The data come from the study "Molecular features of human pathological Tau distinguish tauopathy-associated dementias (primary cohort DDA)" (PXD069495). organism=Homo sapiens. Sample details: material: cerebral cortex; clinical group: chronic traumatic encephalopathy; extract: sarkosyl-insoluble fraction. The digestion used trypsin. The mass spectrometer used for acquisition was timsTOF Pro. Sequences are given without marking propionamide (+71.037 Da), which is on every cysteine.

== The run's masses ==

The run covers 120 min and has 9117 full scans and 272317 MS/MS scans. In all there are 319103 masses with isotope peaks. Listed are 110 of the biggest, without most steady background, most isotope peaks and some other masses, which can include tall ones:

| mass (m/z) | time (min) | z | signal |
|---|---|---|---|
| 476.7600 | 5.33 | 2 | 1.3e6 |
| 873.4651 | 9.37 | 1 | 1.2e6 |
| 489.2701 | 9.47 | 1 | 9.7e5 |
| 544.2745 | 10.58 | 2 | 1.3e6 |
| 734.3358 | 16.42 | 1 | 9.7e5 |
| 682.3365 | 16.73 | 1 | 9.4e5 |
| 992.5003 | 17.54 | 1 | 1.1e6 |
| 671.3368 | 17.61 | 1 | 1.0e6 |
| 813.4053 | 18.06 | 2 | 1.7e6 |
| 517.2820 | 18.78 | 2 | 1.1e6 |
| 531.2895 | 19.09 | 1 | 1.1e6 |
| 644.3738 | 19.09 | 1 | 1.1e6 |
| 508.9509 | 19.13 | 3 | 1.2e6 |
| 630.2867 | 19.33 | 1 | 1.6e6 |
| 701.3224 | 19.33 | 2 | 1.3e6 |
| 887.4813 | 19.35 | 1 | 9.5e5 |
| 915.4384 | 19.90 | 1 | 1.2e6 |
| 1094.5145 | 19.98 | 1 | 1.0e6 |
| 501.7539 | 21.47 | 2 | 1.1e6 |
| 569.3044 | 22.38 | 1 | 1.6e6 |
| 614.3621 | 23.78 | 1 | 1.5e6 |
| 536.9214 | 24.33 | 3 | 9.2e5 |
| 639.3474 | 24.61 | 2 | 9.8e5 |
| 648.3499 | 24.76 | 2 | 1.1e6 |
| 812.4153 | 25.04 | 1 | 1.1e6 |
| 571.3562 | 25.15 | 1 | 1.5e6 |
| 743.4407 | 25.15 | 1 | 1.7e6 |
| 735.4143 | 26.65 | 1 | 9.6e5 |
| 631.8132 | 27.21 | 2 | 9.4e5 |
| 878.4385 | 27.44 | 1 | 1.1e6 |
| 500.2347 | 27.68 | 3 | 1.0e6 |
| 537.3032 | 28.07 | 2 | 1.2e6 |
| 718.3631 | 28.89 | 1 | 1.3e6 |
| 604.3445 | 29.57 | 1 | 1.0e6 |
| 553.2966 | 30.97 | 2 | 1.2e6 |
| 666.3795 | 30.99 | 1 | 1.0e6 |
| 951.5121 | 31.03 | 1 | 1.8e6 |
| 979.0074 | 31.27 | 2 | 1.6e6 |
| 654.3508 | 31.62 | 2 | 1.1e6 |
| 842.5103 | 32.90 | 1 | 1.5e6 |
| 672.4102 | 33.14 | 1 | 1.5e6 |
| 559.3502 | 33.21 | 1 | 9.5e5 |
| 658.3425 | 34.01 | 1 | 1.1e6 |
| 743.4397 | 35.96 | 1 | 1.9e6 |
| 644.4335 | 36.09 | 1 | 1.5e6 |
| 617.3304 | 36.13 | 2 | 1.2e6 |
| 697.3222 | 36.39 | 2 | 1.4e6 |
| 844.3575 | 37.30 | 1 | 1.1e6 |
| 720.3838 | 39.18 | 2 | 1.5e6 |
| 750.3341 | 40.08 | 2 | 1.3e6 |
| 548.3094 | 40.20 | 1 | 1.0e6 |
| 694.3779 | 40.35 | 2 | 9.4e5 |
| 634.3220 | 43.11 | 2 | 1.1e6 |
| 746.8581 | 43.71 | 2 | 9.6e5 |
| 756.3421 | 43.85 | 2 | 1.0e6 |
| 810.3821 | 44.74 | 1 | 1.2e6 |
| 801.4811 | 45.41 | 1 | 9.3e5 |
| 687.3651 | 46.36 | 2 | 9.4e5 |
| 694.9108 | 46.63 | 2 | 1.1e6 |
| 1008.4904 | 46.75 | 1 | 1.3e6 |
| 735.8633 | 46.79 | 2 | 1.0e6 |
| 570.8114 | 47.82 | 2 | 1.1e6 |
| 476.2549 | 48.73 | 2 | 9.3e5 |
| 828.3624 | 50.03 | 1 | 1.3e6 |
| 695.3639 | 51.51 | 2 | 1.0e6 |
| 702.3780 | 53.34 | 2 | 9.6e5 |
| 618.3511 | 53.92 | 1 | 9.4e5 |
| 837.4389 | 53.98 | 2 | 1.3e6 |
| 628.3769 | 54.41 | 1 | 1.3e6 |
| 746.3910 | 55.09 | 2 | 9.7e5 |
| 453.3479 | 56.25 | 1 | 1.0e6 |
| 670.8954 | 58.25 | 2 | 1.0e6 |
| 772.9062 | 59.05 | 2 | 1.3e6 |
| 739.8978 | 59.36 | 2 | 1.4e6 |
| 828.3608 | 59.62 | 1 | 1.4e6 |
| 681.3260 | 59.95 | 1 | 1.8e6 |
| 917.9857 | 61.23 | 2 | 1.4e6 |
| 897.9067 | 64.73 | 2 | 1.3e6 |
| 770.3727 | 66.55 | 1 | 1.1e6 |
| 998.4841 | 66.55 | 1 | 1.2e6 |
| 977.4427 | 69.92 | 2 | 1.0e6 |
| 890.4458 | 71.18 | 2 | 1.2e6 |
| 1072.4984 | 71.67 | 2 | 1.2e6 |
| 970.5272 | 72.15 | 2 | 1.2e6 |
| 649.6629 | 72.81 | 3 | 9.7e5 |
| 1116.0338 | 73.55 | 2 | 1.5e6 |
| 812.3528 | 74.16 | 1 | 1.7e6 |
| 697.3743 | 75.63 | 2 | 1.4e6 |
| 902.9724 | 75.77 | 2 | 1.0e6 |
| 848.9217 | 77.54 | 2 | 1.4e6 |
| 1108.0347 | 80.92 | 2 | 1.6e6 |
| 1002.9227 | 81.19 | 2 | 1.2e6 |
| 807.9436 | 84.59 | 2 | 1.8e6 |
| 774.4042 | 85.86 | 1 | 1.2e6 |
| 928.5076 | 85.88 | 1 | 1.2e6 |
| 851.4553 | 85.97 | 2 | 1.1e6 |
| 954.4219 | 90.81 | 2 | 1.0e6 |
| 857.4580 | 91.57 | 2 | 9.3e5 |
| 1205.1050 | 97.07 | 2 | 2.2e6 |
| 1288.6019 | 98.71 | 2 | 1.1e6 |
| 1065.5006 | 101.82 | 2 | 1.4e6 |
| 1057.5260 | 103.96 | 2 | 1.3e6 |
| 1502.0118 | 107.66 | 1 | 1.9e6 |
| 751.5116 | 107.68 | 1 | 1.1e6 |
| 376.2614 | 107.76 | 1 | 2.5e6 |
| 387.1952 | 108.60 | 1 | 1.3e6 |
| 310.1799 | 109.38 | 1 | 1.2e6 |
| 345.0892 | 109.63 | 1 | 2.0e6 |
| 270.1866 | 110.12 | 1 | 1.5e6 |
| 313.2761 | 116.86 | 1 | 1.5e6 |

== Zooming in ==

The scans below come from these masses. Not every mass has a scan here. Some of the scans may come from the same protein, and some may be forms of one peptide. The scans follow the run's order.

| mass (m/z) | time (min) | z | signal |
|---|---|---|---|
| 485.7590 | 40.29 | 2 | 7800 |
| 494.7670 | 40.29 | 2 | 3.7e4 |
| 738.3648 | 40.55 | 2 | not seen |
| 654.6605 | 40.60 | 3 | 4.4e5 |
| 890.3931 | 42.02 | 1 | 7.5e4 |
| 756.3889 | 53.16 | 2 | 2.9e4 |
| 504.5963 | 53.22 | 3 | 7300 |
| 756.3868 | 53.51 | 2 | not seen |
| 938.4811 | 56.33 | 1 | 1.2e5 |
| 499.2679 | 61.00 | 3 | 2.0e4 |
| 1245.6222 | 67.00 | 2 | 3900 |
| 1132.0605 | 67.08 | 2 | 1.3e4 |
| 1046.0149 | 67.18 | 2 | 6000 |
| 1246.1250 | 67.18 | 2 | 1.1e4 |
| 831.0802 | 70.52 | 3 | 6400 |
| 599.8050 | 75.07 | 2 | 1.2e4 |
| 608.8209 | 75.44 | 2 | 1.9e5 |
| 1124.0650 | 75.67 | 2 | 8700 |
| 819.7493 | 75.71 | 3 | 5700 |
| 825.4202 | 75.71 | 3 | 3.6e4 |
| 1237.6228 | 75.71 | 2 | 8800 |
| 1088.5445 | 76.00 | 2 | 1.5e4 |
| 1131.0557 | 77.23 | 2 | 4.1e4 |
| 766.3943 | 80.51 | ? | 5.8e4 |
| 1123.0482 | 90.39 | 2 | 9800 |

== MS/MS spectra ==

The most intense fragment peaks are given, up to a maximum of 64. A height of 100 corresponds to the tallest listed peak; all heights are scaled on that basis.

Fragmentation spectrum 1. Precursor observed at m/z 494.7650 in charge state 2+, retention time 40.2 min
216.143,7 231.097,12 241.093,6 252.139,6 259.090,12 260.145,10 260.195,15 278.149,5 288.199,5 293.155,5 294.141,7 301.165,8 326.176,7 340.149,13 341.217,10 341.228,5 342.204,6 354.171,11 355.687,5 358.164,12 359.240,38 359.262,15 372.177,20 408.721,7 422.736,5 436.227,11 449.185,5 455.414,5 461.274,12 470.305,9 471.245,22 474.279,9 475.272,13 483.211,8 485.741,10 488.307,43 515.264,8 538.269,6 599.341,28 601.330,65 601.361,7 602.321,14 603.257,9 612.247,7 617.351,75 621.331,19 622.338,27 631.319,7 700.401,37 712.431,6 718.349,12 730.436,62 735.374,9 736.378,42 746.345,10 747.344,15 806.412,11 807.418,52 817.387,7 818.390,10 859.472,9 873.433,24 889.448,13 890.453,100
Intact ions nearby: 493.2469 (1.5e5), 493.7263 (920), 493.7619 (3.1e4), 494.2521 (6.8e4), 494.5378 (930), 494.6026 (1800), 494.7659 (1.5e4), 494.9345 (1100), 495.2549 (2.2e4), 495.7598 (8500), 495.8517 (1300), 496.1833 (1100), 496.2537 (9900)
Candidate peptides:
#1 EELEEVIK, 99%
Ion assignments: a2 231.10, b2 259.09, y2 260.20, b3-H2O 354.17, y3 359.26, b3 372.18, y4-H2O 470.31, LEEV internal 471.25, b4-H2O 483.21, y4 488.31, y5-H2O 599.34, b5-H2O 612.25, y5 617.35, y6-H2O 712.43, y6 730.44, y7 859.47

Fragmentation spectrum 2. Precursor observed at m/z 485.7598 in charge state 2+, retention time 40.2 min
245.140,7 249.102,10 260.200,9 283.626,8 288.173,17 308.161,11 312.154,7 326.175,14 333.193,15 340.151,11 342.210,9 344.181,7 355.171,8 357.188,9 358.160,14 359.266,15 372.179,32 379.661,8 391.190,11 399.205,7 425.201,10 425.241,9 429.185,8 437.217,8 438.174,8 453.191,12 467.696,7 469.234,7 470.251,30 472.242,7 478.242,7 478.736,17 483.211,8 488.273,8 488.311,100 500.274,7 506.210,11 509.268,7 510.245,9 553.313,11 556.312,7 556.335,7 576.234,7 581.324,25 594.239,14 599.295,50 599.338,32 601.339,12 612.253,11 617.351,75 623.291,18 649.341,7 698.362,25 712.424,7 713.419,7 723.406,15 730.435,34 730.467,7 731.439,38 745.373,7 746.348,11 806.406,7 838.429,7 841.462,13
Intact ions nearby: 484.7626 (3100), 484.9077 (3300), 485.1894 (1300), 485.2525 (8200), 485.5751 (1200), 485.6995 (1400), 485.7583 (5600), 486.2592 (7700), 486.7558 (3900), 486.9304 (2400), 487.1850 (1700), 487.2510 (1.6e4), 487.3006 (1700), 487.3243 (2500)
Candidate peptides:
#1 EE[-18.0106]LEEVIK, 45%
#2 E[-18.0106]ELEEVIK, 40%
These differ only in where the modification sits.
Ion assignments (top candidate): y2 260.20, a3 326.18, EEV-H2O internal 340.15, EEV internal 358.16, y3 359.27, LEE internal 372.18, b4 483.21, y4 488.31, b5-H2O 594.24, y5-H2O 599.34, b5 612.25, y5 617.35, y6-H2O 712.42, y6-NH3 713.42, y6 730.44, b7-H2O 806.41, y7 841.46

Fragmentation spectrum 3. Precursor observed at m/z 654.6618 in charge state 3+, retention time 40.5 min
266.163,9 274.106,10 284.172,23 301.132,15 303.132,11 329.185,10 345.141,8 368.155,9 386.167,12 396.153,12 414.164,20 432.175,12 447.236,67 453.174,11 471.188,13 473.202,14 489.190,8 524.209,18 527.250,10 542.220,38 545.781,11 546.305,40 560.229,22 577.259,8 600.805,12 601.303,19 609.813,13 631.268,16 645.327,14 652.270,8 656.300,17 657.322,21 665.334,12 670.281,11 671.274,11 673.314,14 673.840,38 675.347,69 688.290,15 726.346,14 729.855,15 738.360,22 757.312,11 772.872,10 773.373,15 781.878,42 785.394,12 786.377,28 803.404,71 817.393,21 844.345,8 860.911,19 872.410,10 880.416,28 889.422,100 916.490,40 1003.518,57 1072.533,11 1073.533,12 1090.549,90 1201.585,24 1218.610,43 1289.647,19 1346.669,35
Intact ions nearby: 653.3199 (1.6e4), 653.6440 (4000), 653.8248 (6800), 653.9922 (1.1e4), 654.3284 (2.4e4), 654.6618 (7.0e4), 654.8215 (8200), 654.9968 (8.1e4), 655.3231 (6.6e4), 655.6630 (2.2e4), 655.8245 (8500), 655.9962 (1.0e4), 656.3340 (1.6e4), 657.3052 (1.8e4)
Candidate peptides:
#1 AIGSASEGAQSSLQEVYHK, 99%
Ion assignments: y2-H2O 266.16, SEG internal 274.11, y2 284.17, YH internal 301.13, QSS internal 303.13, b4 329.19, ASEG internal 345.14, EGAQ internal 386.17, y3 447.24, y9++ 545.78, y4 546.31, y10-H2O++ 600.81, y10-NH3++ 601.30, y10++ 609.81, y11++ 645.33, y12-NH3++ 665.33, b8 673.31, y12++ 673.84, y5 675.35, b9-H2O 726.35, y13-NH3++ 729.86, y13++ 738.36, y14-H2O++ 772.87, y14-NH3++ 773.37, y14++ 781.88, y6-H2O 785.39, y6-NH3 786.38, y6 803.40, y15++ 817.39, y16++ 860.91, b10 872.41, y17-H2O++ 880.42, y17++ 889.42, y7 916.49, y8 1003.52, y9-H2O 1072.53, y9-NH3 1073.53, y9 1090.55, y10-NH3 1201.59, y10 1218.61, y11 1289.65, y12 1346.67

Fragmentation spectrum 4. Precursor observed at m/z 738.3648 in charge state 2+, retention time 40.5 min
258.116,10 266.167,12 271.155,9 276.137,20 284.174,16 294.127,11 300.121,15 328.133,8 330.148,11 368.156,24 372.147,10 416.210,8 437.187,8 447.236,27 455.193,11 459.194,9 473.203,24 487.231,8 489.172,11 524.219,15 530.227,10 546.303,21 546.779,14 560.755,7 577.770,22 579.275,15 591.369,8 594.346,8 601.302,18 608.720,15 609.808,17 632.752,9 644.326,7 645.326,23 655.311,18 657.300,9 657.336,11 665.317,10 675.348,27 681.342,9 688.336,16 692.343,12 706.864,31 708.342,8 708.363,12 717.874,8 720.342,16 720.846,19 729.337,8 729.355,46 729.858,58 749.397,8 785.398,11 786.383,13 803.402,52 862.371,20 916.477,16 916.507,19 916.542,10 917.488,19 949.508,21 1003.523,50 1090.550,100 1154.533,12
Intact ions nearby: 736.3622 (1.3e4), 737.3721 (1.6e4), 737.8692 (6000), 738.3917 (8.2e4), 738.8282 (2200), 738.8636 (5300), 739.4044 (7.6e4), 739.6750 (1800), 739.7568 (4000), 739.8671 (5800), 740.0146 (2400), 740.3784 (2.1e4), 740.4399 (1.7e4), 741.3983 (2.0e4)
Relative to scan 3, this peptide measures about 486.25 Da lighter. Recurring here: that scan's y4, y5, y6, y7, y8, y9, y10++ and y11++.
Candidate peptides:
#1 EGAQSSLQEVYHK, 99%
Ion assignments: y2 284.17, b4-H2O 368.16, y3 447.24, b5-H2O 455.19, b5 473.20, y4 546.30, y10-NH3++ 601.30, y10++ 609.81, y11++ 645.33, b7-H2O 655.31, y5-H2O 657.34, b12++ 665.32, y5 675.35, p-H2O++ 729.36, p-NH3++ 729.86, y6-H2O 785.40, y6-NH3 786.38, y6 803.40, y7 916.48, y8 1003.52, y9 1090.55

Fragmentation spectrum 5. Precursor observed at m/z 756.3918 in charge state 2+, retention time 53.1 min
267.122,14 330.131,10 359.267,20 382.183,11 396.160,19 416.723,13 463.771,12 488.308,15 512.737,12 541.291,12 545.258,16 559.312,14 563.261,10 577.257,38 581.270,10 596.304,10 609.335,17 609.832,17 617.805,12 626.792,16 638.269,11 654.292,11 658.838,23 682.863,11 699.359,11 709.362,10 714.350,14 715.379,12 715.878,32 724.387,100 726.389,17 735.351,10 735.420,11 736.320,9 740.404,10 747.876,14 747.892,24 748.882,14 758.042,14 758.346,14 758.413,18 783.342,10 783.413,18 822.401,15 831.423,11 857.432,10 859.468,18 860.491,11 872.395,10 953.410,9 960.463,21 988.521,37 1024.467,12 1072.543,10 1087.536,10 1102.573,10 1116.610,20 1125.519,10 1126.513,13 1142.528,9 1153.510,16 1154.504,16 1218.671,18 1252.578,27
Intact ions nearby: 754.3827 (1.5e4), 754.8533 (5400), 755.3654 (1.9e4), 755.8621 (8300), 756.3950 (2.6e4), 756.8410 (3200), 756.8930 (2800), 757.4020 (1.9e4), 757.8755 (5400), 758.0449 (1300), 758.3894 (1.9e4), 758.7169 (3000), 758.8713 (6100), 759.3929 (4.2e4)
Candidate peptides:
#1 M[+15.9949]FTKEELEEVIK, 99%
Ion assignments: y3 359.27, b3 396.16, y4 488.31, b8++ 512.74, b9++ 577.26, y10++ 609.34, y10++ M+1 609.83, b10++ 626.79, y11++ 682.86, p-CH4SO++ 724.39, p-NH3++ 747.88, b7-CH4SO 831.42, b8-CH4SO 960.46, y8 988.52, b8 1024.47, y9 1116.61, a9 1125.52, b9 1153.51, b9 M+1 1154.50, b10 1252.58

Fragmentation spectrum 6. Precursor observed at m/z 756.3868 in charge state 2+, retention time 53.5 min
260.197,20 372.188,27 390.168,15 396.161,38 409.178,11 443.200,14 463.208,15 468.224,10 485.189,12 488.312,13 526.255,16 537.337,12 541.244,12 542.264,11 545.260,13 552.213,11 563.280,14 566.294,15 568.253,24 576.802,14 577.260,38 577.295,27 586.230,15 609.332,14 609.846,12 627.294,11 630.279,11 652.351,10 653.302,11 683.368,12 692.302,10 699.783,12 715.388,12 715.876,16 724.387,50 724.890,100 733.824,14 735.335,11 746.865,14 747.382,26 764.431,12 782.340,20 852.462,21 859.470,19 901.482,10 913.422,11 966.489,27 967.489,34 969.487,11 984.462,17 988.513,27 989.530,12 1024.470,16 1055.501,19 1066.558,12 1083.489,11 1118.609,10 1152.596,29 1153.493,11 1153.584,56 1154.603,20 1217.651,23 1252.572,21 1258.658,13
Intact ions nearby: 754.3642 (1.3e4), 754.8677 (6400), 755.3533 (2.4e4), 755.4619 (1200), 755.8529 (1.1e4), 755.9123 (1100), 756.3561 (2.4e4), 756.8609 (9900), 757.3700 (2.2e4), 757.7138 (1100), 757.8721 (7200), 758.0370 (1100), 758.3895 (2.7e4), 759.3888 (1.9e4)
Same precursor as scan 5 and at about the same time. Recurring here: that scan's b3, b8, b9, b9++, b10, y4, y8 and y10++.
Candidate peptides:
#1 M[+15.9949]FTKEELEEVIK, 99%
Ion assignments: y2 260.20, b3 396.16, y4 488.31, b9-H2O++ 568.25, b9++ 577.26, y10++ 609.33, b5 653.30, p-CH4SO++ 724.39, p-H2O++ 747.38, b6 782.34, y7 859.47, y8 988.51, b8 1024.47, b9 1153.49, y10 1217.65, b10 1252.57

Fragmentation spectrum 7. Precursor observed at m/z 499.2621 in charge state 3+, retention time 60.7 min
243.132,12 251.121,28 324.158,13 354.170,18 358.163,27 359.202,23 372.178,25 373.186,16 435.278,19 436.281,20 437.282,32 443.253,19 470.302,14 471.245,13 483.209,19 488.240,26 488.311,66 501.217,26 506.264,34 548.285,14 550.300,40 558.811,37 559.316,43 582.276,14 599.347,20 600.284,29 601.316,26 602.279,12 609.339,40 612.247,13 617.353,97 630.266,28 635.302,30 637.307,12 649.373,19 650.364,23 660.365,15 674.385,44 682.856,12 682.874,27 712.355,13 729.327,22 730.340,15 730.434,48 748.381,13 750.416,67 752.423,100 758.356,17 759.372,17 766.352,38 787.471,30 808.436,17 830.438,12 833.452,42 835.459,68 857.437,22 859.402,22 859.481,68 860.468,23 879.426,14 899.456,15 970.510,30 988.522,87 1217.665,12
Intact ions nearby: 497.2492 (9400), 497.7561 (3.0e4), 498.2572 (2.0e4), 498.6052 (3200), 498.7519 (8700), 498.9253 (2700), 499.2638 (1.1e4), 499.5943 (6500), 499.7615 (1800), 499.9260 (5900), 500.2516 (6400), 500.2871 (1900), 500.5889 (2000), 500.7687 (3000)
Compared with scan 6, the neutral mass is about 15.99 Da lighter. The peaks in common include scan 6's y4, y7, y8, y10 and y10++. Shifted by that mass: that scan's b5 to 637.31, b6 to 766.35.
Candidate peptides:
#1 MFTKEELEEVIK, 99%
Ion assignments: a2 251.12, EEL-H2O internal 354.17, EEV internal 358.16, EEL internal 372.18, y4-H2O 470.30, LEEV internal 471.25, TKEE internal 488.24, y4 488.31, FTKE internal 506.26, y9-NH3++ 550.30, y9++ 558.81, y9++ M+1 559.32, y5-H2O 599.35, y10++ 609.34, y5 617.35, b5 637.31, y11++ 682.87, y6 730.43, b6 766.35, y7 859.48, b7 879.43, y8-H2O 970.51, y8 988.52, y10 1217.67

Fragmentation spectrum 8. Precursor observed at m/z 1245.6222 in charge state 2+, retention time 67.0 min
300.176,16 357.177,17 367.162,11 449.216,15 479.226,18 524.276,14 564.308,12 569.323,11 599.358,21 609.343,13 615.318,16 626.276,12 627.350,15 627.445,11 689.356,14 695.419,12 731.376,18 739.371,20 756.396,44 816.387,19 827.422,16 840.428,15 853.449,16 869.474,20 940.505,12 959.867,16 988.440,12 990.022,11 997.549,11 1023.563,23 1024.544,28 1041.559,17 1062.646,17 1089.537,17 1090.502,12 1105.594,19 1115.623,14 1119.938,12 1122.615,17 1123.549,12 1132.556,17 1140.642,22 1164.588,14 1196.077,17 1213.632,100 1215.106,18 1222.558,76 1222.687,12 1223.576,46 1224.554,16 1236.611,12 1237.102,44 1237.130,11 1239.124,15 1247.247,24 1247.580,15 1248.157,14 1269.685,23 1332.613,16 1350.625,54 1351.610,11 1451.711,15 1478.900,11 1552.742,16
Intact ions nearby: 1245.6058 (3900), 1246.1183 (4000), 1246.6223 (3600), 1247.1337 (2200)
Candidate peptides:
#1 LNATNIELATVQPGQNFHM[+15.9949]FTK, 90%
Ion assignments: NIE internal 357.18, b6-H2O 609.34, b6 627.35, b7-NH3 739.37, b7 756.40, b8 869.47, b9 940.51, b10-H2O 1023.56, b10-NH3 1024.54, b10 1041.56, b11-H2O 1122.62, y20-NH3++ 1123.55, b11 1140.64, p-CH4SO++ 1213.63, y10 1222.56, p-H2O++ 1236.61, p-NH3++ 1237.10, y11-H2O 1332.61, y11 1350.63

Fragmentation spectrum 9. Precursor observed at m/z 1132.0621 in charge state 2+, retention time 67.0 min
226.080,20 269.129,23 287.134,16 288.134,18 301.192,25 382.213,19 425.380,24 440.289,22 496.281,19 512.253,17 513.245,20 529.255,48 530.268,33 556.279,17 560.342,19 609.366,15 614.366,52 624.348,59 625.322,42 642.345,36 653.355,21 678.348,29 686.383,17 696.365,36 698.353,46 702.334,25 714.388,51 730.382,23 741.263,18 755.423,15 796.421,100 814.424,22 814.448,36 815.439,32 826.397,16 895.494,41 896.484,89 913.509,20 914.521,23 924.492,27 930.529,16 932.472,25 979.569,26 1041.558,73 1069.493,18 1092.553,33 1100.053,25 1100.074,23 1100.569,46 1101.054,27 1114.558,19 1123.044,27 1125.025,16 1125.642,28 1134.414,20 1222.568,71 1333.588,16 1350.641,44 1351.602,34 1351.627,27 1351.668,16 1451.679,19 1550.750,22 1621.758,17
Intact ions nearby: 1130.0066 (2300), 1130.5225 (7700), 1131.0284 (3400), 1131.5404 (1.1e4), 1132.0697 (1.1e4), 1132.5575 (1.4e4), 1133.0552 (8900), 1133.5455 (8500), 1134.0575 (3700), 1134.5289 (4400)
Compared with scan 8, the neutral mass is about 227.12 Da lighter. Recurring here: scan 8's y10 and y11. Moved by the same mass: that scan's b8 to 642.35 (b6 here), b10 to 814.42 (b8 here), b11 to 913.51 (b9 here).
Candidate peptides:
#1 ATNIELATVQPGQNFHM[+15.9949]FTK, 90%
Ion assignments: b3-H2O 269.13, b3 287.13, b4-H2O 382.21, b5 529.26, b6-NH3 625.32, b6 642.35, b7-NH3 696.37, b8-H2O 796.42, b8 814.42, y6 826.40, b9-H2O 895.49, b9-NH3 896.48, b9 913.51, y16++ 932.47, b10 1041.56, p-H2O++ 1123.04, y10 1222.57, y11-NH3 1333.59, y11 1350.64, y13 1550.75, y14 1621.76

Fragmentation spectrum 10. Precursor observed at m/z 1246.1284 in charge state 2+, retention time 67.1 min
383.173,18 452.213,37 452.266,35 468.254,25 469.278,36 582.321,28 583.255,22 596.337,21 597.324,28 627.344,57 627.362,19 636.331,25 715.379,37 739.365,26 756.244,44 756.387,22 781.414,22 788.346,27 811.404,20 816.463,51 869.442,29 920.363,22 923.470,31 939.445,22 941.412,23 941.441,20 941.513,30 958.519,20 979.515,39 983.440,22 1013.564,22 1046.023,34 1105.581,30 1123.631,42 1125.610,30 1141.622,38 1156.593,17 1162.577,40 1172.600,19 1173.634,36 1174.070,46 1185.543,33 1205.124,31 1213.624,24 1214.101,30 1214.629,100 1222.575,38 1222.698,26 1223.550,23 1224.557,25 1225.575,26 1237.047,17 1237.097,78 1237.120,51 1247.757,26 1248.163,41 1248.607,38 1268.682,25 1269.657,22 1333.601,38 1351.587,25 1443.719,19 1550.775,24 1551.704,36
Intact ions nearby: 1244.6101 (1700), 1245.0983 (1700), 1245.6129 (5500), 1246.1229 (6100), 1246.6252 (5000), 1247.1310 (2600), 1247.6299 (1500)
Candidate peptides: none found

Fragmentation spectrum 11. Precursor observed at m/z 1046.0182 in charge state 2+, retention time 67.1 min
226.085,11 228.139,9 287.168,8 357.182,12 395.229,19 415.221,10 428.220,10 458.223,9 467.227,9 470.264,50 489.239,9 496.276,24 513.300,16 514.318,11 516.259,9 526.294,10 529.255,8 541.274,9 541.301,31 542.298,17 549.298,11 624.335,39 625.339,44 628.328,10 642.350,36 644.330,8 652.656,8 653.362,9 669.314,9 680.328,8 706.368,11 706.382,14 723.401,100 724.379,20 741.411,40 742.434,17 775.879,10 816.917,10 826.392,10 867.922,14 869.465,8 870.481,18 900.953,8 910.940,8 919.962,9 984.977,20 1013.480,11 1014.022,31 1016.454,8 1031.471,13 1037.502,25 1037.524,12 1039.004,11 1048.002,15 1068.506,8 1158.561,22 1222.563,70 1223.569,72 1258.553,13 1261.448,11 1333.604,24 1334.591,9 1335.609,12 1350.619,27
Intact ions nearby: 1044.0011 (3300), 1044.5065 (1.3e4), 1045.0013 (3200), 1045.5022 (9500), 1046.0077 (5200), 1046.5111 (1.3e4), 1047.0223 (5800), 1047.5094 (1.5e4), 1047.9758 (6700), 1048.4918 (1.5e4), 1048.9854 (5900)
Relative to scan 9, the neutral mass is about 172.09 Da lighter. The peaks in common include that scan's y6, y10 and y11. Moved by the same mass: scan 9's b6 to 470.26 (b4 here), b8 to 642.35 (b6 here), b9 to 741.41 (b7 here), b10 to 869.47 (b8 here).
Candidate peptides:
#1 NIELATVQPGQNFHM[+15.9949]FTK, 95%
Ion assignments: b2 228.14, b3 357.18, y3 395.23, ELAT internal 415.22, b4 470.26, b5 541.30, b6-H2O 624.34, b6 642.35, b7-H2O 723.40, b7-NH3 724.38, b7 741.41, y13++ 775.88, y6 826.39, y15++ 867.92, b8 869.47, p-CH4SO++ 1014.02, p-NH3++ 1037.50, y8 1068.51, y10 1222.56, y10 M+1 1223.57, y11-NH3 1333.60, y11 1350.62

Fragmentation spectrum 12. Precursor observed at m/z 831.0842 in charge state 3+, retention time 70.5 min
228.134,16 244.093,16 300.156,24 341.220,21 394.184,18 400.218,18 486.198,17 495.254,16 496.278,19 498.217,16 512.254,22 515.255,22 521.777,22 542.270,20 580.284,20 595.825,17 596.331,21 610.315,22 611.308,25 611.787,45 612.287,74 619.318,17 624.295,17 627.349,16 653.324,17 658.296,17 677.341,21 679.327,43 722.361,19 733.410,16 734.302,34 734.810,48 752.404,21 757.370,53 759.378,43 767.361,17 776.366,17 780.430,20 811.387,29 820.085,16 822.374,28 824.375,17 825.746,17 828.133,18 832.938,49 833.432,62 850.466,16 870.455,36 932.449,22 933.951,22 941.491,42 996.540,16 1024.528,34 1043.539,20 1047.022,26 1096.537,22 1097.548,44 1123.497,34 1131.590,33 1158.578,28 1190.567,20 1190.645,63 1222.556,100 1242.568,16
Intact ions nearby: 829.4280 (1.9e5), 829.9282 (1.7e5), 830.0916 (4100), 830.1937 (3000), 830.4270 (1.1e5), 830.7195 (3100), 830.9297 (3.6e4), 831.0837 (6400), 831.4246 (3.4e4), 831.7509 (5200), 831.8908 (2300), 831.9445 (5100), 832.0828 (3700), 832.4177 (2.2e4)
Against scan 8, the neutral mass is about 1.00 Da heavier. The peaks in common include that scan's y10. Shifted by that mass: that scan's b8 to 870.46, b9 to 941.49.
Candidate peptides:
#1 LN[+0.9840]ATNIELATVQPGQNFHM[+15.9949]FTK, 55%
#2 LNATN[+0.9840]IELATVQPGQNFHM[+15.9949]FTK, 20%
These differ only in where the modification sits.
Ion assignments (top candidate): b3 300.16, ATNI internal 400.22, b5-NH3 498.22, b5 515.26, y4 542.27, b6-H2O 610.32, b6-NH3 611.31, y10++ 611.79, y5 679.33, b7 757.37, y13-NH3++ 767.36, y14++ 811.39, b8 870.46, y16++ 932.45, b9 941.49, b10-H2O 1024.53, y19++ 1096.54, y10 1222.56

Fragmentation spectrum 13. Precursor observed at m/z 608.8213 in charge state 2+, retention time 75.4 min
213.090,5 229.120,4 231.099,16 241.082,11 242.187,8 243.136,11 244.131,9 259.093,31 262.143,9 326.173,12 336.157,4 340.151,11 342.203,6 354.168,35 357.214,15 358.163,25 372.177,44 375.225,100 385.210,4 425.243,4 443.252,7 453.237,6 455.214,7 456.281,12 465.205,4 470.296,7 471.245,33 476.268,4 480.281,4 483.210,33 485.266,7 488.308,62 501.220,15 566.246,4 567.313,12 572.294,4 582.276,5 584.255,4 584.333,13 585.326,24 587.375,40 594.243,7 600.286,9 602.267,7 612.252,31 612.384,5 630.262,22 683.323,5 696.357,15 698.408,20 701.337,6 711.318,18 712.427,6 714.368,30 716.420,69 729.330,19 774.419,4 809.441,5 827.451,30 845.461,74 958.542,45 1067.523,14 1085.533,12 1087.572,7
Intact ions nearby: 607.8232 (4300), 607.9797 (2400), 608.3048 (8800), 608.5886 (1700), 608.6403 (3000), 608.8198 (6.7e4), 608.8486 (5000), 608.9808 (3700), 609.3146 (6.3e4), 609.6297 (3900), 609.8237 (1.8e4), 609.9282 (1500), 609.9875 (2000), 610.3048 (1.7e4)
Compared with scan 1, this peptide measures about 228.11 Da heavier. Recurring here: that scan's b2 and b3. Moved by the same mass: that scan's y2 to 488.31 (y4 here), y3 to 587.38 (y5 here), y4 to 716.42 (y6 here), y5 to 845.46 (y7 here), y6 to 958.54 (y8 here).
Candidate peptides:
#1 EELEEVIKDI, 99%
Ion assignments: y2-H2O 229.12, a2 231.10, b2-H2O 241.08, IK internal 242.19, EL internal 243.14, KD internal 244.13, b2 259.09, EEV-H2O internal 340.15, EVI internal 342.20, b3-H2O 354.17, y3-H2O 357.21, EEV internal 358.16, b3 372.18, y3 375.23, VIKD internal 456.28, y4-H2O 470.30, LEEV internal 471.25, b4-H2O 483.21, y4 488.31, b4 501.22, y5 587.38, a5 602.27, b5-H2O 612.25, b5 630.26, y6-H2O 698.41, a6 701.34, b6-H2O 711.32, y6 716.42, b6 729.33, y7-H2O 827.45, y7 845.46, y8 958.54, b9-H2O 1067.52, b9 1085.53

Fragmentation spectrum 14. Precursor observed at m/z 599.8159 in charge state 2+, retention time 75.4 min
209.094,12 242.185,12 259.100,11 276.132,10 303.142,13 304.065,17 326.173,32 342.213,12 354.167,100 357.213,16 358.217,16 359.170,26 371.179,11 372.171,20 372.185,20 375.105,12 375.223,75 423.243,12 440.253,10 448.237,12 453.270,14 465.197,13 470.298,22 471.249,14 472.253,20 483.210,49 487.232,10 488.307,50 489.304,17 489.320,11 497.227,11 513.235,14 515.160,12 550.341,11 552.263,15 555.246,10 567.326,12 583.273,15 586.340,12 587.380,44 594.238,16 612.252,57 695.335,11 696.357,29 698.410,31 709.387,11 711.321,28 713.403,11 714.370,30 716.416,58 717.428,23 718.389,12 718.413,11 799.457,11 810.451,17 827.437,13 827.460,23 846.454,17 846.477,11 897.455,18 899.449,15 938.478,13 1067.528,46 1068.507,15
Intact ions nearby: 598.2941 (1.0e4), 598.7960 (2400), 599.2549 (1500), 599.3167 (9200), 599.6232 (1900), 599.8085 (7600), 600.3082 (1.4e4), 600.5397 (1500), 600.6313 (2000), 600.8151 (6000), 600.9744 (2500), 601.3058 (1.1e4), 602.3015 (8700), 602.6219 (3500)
Compared with scan 13, this peptide measures about 18.01 Da lighter. Recurring here: scan 13's y3, y4, y5 and y6. Moved by the same mass: that scan's b3 to 354.17, b4 to 483.21, b5 to 612.25, b6 to 711.32, b9 to 1067.53.
Candidate peptides:
#1 [-18.0106]-EELEEVIKDI, 75%
Ion assignments: IK internal 242.19, a3 326.17, b3 354.17, y3-H2O 357.21, y3 375.22, b4-H2O 465.20, y4-H2O 470.30, LEEV internal 471.25, b4 483.21, y4 488.31, y5 587.38, b5-H2O 594.24, b5 612.25, y6-H2O 698.41, b6 711.32, y6 716.42, y7-H2O 827.46, b9 1067.53

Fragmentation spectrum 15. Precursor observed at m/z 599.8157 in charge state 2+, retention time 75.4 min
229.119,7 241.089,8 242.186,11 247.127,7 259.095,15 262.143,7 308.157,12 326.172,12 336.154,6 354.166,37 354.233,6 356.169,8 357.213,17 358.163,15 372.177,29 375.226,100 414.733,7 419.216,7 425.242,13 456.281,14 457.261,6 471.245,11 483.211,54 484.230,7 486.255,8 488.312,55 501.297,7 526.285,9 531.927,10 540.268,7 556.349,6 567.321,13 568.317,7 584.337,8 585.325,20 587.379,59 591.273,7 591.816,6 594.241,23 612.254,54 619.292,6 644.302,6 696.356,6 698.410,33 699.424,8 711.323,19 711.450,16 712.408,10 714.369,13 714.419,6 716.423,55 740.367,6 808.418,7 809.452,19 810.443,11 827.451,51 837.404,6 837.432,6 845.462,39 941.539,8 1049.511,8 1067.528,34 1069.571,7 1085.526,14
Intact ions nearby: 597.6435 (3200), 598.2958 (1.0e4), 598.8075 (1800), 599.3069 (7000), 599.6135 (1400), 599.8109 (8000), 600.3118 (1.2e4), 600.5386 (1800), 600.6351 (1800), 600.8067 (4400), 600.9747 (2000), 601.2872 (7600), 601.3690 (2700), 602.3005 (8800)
Relative to scan 13, this peptide measures about 18.01 Da lighter. The peaks in common include scan 13's b2, b3, y3, y4, y5 and y6. Shifted by that mass: scan 13's b4 to 483.21, b5 to 612.25, b6 to 711.32, b9 to 1067.53, y7 to 827.45.
Candidate peptides:
#1 EELE[-18.0106]EVIKDI, 75%
#2 EELEE[-18.0106]VIKDI, 10%
These differ only in where the modification sits.
Ion assignments (top candidate): y2-H2O 229.12, IK internal 242.19, y2 247.13, b2 259.10, b3-H2O 354.17, y3-H2O 357.21, b3 372.18, y3 375.23, VIKD internal 456.28, b4 483.21, y4 488.31, y9-H2O++ 526.29, y5 587.38, b5-H2O 594.24, b5 612.25, y6-H2O 698.41, b6 711.32, y6 716.42, y7-H2O 809.45, y7 827.45, b9-H2O 1049.51, b9 1067.53, y9 1069.57

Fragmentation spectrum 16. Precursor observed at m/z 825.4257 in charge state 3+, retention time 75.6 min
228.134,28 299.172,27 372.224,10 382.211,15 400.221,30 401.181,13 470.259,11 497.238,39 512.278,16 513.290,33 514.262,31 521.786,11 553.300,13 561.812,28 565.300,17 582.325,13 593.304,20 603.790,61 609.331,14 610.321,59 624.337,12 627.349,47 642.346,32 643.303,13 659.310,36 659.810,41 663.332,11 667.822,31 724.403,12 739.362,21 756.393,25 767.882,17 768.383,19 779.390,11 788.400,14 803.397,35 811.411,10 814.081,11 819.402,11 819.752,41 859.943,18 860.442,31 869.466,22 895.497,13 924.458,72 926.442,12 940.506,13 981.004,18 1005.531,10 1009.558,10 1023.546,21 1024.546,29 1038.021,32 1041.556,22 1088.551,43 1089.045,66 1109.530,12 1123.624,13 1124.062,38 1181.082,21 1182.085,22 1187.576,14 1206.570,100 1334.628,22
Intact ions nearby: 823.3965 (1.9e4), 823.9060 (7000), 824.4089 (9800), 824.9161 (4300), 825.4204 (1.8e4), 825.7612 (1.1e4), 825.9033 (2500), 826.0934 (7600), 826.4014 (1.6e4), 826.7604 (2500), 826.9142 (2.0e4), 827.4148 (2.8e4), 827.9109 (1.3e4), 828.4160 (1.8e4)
Against scan 8, the neutral mass is about 15.97 Da lighter. Shared peaks include scan 8's b6, b7, b8, b9 and b10. Moved by the same mass: that scan's y10 to 1206.57, y11 to 1334.63.
Candidate peptides:
#1 LNATNIELATVQPGQNFHMFTK, 99%
Ion assignments: b2 228.13, b3 299.17, a4 372.22, b4-H2O 382.21, b4 400.22, NATN internal 401.18, NIEL internal 470.26, b5-NH3 497.24, b5 514.26, y10++ 603.79, b6-H2O 609.33, b6-NH3 610.32, b6 627.35, y11-NH3++ 659.31, y11-NH3++ M+1 659.81, y5 663.33, y11++ 667.82, b7-NH3 739.36, b7 756.39, y13++ 767.88, y13++ M+1 768.38, y14++ 803.40, p-H2O+++ 819.40, p-NH3+++ 819.75, y15++ 859.94, y15++ M+1 860.44, b8 869.47, y7 924.46, b9 940.51, y17++ 981.00, b10-H2O 1023.55, b10-NH3 1024.55, y18++ 1038.02, b10 1041.56, y19++ 1088.55, y19++ M+1 1089.05, y9 1109.53, y20++ 1124.06, y21++ 1181.08, y10 1206.57, y11 1334.63

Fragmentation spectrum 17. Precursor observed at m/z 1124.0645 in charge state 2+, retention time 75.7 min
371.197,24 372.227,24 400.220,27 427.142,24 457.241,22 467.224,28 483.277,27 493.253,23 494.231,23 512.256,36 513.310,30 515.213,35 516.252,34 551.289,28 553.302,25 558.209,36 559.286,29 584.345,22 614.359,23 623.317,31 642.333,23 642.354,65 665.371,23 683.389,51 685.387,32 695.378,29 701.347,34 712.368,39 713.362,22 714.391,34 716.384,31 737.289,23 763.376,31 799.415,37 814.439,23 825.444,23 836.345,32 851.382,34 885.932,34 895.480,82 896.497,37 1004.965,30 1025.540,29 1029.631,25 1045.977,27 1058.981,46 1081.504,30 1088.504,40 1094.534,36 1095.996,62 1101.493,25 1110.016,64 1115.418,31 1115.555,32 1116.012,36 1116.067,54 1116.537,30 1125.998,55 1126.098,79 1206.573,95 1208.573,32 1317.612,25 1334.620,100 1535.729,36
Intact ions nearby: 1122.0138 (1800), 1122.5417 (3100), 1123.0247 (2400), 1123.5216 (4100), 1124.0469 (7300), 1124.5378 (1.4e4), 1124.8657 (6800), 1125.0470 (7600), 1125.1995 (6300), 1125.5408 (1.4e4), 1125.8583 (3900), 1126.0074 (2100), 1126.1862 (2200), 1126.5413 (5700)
Compared with scan 9, the neutral mass is about 16.00 Da lighter. Recurring here: that scan's b6 and b8. Moved by the same mass: that scan's y10 to 1206.57, y11 to 1334.62.
Candidate peptides:
#1 ATNIELATVQPGQNFHMFTK, 75%
Ion assignments: a4 372.23, b4 400.22, b6 642.35, b7-H2O 695.38, b8 814.44, b9-H2O 895.48, p-NH3++ 1115.56, y10 1206.57, y11-NH3 1317.61, y11 1334.62

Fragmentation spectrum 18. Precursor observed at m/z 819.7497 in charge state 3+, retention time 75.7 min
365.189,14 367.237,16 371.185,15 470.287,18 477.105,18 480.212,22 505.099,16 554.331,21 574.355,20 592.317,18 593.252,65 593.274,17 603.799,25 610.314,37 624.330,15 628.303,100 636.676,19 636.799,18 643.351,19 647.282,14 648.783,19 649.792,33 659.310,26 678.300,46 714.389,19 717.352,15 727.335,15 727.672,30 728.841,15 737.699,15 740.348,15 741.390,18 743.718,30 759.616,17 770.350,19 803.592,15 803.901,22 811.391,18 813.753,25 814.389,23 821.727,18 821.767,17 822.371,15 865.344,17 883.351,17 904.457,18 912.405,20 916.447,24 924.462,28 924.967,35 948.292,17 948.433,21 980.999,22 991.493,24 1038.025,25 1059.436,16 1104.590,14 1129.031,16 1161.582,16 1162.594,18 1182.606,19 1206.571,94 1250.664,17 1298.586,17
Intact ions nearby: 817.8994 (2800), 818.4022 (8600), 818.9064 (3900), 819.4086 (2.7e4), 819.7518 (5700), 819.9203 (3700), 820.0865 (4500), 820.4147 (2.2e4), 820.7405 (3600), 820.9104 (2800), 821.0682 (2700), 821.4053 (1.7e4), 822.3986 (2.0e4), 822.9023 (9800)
Candidate peptides:
#1 LN[-17.0265]ATNIELATVQPGQNFHMFTK, 35%
Ion assignments: b4-H2O 365.19, b5-NH3 480.21, b6-H2O 592.32, y10++ 603.80, b6 610.31, y11-NH3++ 659.31, y12++ 717.35, p-H2O+++ 813.75, y16++ 924.46, y16++ M+1 924.97, y17++ 981.00, y18++ 1038.03, y10 1206.57

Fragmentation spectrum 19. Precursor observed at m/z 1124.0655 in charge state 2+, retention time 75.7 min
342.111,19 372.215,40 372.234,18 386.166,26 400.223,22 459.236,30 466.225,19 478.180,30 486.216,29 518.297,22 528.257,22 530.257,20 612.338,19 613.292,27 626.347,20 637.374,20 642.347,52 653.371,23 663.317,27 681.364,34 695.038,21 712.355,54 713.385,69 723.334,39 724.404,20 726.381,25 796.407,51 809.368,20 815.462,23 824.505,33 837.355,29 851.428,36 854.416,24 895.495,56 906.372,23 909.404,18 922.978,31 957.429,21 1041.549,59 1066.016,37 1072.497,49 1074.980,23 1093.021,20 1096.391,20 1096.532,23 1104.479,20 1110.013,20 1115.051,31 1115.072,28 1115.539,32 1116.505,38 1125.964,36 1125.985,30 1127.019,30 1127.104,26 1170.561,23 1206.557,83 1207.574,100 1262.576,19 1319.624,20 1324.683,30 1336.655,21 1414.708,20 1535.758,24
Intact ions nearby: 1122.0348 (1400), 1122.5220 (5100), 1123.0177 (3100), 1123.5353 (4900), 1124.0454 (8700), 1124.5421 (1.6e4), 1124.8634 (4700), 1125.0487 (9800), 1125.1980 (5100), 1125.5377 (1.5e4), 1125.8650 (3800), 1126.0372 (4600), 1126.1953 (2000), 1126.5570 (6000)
Candidate peptides:
#1 ATNIELATVQPGQNFHMFTK, 45%
Ion assignments: b4 400.22, b6 642.35, y5 663.32, b7 713.39, b8-H2O 796.41, y15-NH3++ 851.43, b9-H2O 895.50, b10 1041.55, p-H2O++ 1115.05, p-NH3++ 1115.54, y10 1206.56

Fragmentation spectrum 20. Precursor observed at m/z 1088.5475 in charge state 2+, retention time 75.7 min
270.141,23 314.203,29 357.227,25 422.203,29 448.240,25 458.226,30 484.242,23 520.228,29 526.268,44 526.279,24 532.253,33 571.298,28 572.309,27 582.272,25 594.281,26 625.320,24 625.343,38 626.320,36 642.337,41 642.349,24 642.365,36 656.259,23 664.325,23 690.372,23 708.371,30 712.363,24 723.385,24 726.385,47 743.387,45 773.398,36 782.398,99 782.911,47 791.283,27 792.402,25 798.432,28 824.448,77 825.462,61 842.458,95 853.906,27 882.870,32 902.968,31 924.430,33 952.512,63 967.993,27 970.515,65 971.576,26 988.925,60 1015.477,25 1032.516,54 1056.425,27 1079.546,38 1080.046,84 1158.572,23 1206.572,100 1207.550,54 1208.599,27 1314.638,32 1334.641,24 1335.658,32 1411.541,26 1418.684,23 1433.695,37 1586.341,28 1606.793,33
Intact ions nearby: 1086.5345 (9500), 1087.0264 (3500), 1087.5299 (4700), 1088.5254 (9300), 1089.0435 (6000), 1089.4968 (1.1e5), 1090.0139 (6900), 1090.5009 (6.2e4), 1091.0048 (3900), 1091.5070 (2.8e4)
Relative to scan 16, this peptide measures about 298.17 Da lighter. Recurring here: that scan's y10 and y11. Shifted by that mass: scan 16's b7 to 458.23 (b4 here), b8 to 571.30 (b5 here), b10 to 743.39 (b7 here).
Candidate peptides:
#1 TNIELATVQPGQNFHMFTK, 99%
Ion assignments: b4 458.23, y4 526.27, b5 571.30, b6-NH3 625.32, b6 642.35, b7 743.39, b8-H2O 824.45, b8 842.46, y7 924.43, b9-H2O 952.51, b9 970.52, b18++ 1015.48, p-H2O++ 1079.55, p-NH3++ 1080.05, y10 1206.57, y11 1334.64, y12 1433.70

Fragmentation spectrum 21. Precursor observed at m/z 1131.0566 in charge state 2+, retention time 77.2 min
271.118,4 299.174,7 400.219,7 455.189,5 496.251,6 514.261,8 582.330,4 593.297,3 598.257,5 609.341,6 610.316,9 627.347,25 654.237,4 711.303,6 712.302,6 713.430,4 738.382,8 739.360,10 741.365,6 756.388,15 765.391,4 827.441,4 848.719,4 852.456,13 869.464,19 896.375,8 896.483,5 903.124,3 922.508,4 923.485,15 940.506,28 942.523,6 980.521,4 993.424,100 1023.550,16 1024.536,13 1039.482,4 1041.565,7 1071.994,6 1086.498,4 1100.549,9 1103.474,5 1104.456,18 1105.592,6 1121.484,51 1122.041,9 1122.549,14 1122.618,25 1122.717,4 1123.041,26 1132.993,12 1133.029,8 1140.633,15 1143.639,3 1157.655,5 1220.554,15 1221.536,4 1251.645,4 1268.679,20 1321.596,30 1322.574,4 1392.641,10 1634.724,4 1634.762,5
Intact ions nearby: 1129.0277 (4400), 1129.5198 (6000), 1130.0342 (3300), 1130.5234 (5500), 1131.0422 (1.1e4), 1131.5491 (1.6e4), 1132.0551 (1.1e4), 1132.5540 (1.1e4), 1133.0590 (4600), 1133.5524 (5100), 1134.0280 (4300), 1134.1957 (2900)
Relative to scan 8, the neutral mass is about 229.13 Da lighter. Shared peaks include scan 8's b6, b7, b8, b9, b10 and b11. Shifted by that mass: that scan's y10 to 993.42 (y8 here), y11 to 1121.48 (y9 here).
Candidate peptides:
#1 LNATNIELATVQPGQNFHM[+15.9949]F, 95%
Ion assignments: b3 299.17, b4 400.22, b5-H2O 496.25, b5 514.26, b6-H2O 609.34, b6-NH3 610.32, b6 627.35, y5 711.30, b7-H2O 738.38, b7-NH3 739.36, b7 756.39, b8-NH3 852.46, b8 869.46, y7 896.38, b9-H2O 922.51, b9-NH3 923.49, b9 940.51, y8 993.42, b10-H2O 1023.55, b10-NH3 1024.54, b10 1041.57, y9-NH3 1104.46, y9 1121.48, p-H2O++ 1122.04, p-NH3++ 1122.55, b11-H2O 1122.62, p-NH3++ M+1 1123.04, b11 1140.63, y10 1220.55, b12-NH3 1251.65, b12 1268.68, y11 1321.60, y12 1392.64, y14 1634.76

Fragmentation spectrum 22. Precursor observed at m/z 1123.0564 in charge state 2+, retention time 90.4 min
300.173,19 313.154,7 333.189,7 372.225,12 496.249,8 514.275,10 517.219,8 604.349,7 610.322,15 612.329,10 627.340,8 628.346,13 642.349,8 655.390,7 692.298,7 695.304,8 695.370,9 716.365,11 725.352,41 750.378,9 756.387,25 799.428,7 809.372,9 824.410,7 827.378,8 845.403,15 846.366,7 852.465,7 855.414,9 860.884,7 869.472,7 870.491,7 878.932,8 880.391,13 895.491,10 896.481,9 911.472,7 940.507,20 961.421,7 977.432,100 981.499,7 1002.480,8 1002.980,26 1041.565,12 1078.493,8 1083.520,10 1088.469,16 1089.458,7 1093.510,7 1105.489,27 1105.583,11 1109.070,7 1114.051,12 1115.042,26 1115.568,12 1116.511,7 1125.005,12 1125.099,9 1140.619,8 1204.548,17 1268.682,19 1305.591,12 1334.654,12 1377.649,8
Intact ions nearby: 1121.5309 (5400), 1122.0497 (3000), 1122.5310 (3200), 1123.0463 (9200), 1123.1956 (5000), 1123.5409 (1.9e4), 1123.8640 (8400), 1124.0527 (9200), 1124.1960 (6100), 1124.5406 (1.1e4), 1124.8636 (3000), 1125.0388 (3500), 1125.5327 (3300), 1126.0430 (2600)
Against scan 21, the neutral mass is about 16.00 Da lighter. The peaks in common include scan 21's b6, b7, b8, b9, b10, b11 and b12. Moved by the same mass: that scan's y5 to 695.30, y7 to 880.39, y8 to 977.43, y9 to 1105.49, y10 to 1204.55.
Candidate peptides:
#1 LNATNIELATVQPGQNFHMF, 90%
Ion assignments: b5-H2O 496.25, b6-NH3 610.32, b6 627.34, y5 695.30, b7 756.39, b8 869.47, y7 880.39, b9 940.51, y8 977.43, b10 1041.57, y9-NH3 1088.47, y9 1105.49, p-H2O++ 1114.05, b11 1140.62, y10 1204.55, b12 1268.68, y11 1305.59

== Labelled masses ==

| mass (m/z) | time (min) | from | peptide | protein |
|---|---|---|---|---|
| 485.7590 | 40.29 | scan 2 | EE[-18.0106]LEEVIK (site uncertain) | PSMA5 |
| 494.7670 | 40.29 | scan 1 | EELEEVIK | PSMA5 |
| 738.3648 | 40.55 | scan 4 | EGAQSSLQEVYHK | PSMA5 |
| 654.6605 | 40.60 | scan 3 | AIGSASEGAQSSLQEVYHK | PSMA5 |
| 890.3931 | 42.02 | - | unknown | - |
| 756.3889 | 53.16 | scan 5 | M[+15.9949]FTKEELEEVIK | PSMA5 |
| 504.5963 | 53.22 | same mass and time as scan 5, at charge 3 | M[+15.9949]FTKEELEEVIK | PSMA5 |
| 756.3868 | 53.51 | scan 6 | M[+15.9949]FTKEELEEVIK | PSMA5 |
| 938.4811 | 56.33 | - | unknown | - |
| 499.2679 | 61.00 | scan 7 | MFTKEELEEVIK | PSMA5 |
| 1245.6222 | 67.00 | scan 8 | LNATNIELATVQPGQNFHM[+15.9949]FTK | PSMA5 |
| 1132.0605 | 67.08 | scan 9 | ATNIELATVQPGQNFHM[+15.9949]FTK | PSMA5 |
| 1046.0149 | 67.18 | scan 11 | NIELATVQPGQNFHM[+15.9949]FTK | PSMA5 |
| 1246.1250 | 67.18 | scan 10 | unknown | - |
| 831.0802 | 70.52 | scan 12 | LN[+0.9840]ATNIELATVQPGQNFHM[+15.9949]FTK (uncertain) | PSMA5, if the peptide is right |
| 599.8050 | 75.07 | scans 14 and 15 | EELE[-18.0106]EVIKDI (site uncertain) | PSMA5 |
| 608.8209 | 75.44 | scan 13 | EELEEVIKDI | PSMA5 |
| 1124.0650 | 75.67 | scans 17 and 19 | ATNIELATVQPGQNFHMFTK (uncertain) | PSMA5, if the peptide is right |
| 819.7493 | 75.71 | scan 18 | LN[-17.0265]ATNIELATVQPGQNFHMFTK (only a guess) | PSMA5, if the peptide is right |
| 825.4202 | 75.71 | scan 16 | LNATNIELATVQPGQNFHMFTK | PSMA5 |
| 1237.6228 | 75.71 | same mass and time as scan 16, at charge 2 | LNATNIELATVQPGQNFHMFTK | PSMA5 |
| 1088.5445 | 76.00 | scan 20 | TNIELATVQPGQNFHMFTK | PSMA5 |
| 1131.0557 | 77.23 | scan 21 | LNATNIELATVQPGQNFHM[+15.9949]F | PSMA5 |
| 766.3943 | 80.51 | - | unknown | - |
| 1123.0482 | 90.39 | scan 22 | LNATNIELATVQPGQNFHMF | PSMA5 |

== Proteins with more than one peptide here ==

- Scans 1, 2, 3, 4, 5, 6, 7, 8, 9, 11, 13, 15, 16, 20, 21 and 22: 10 peptides of Proteasome subunit alpha type-5 (PSMA5, P28066). These scans cover residues 169-187 and 210-241 of its 241 residues. Scans 12, 14, 17, 18 and 19 may belong here too.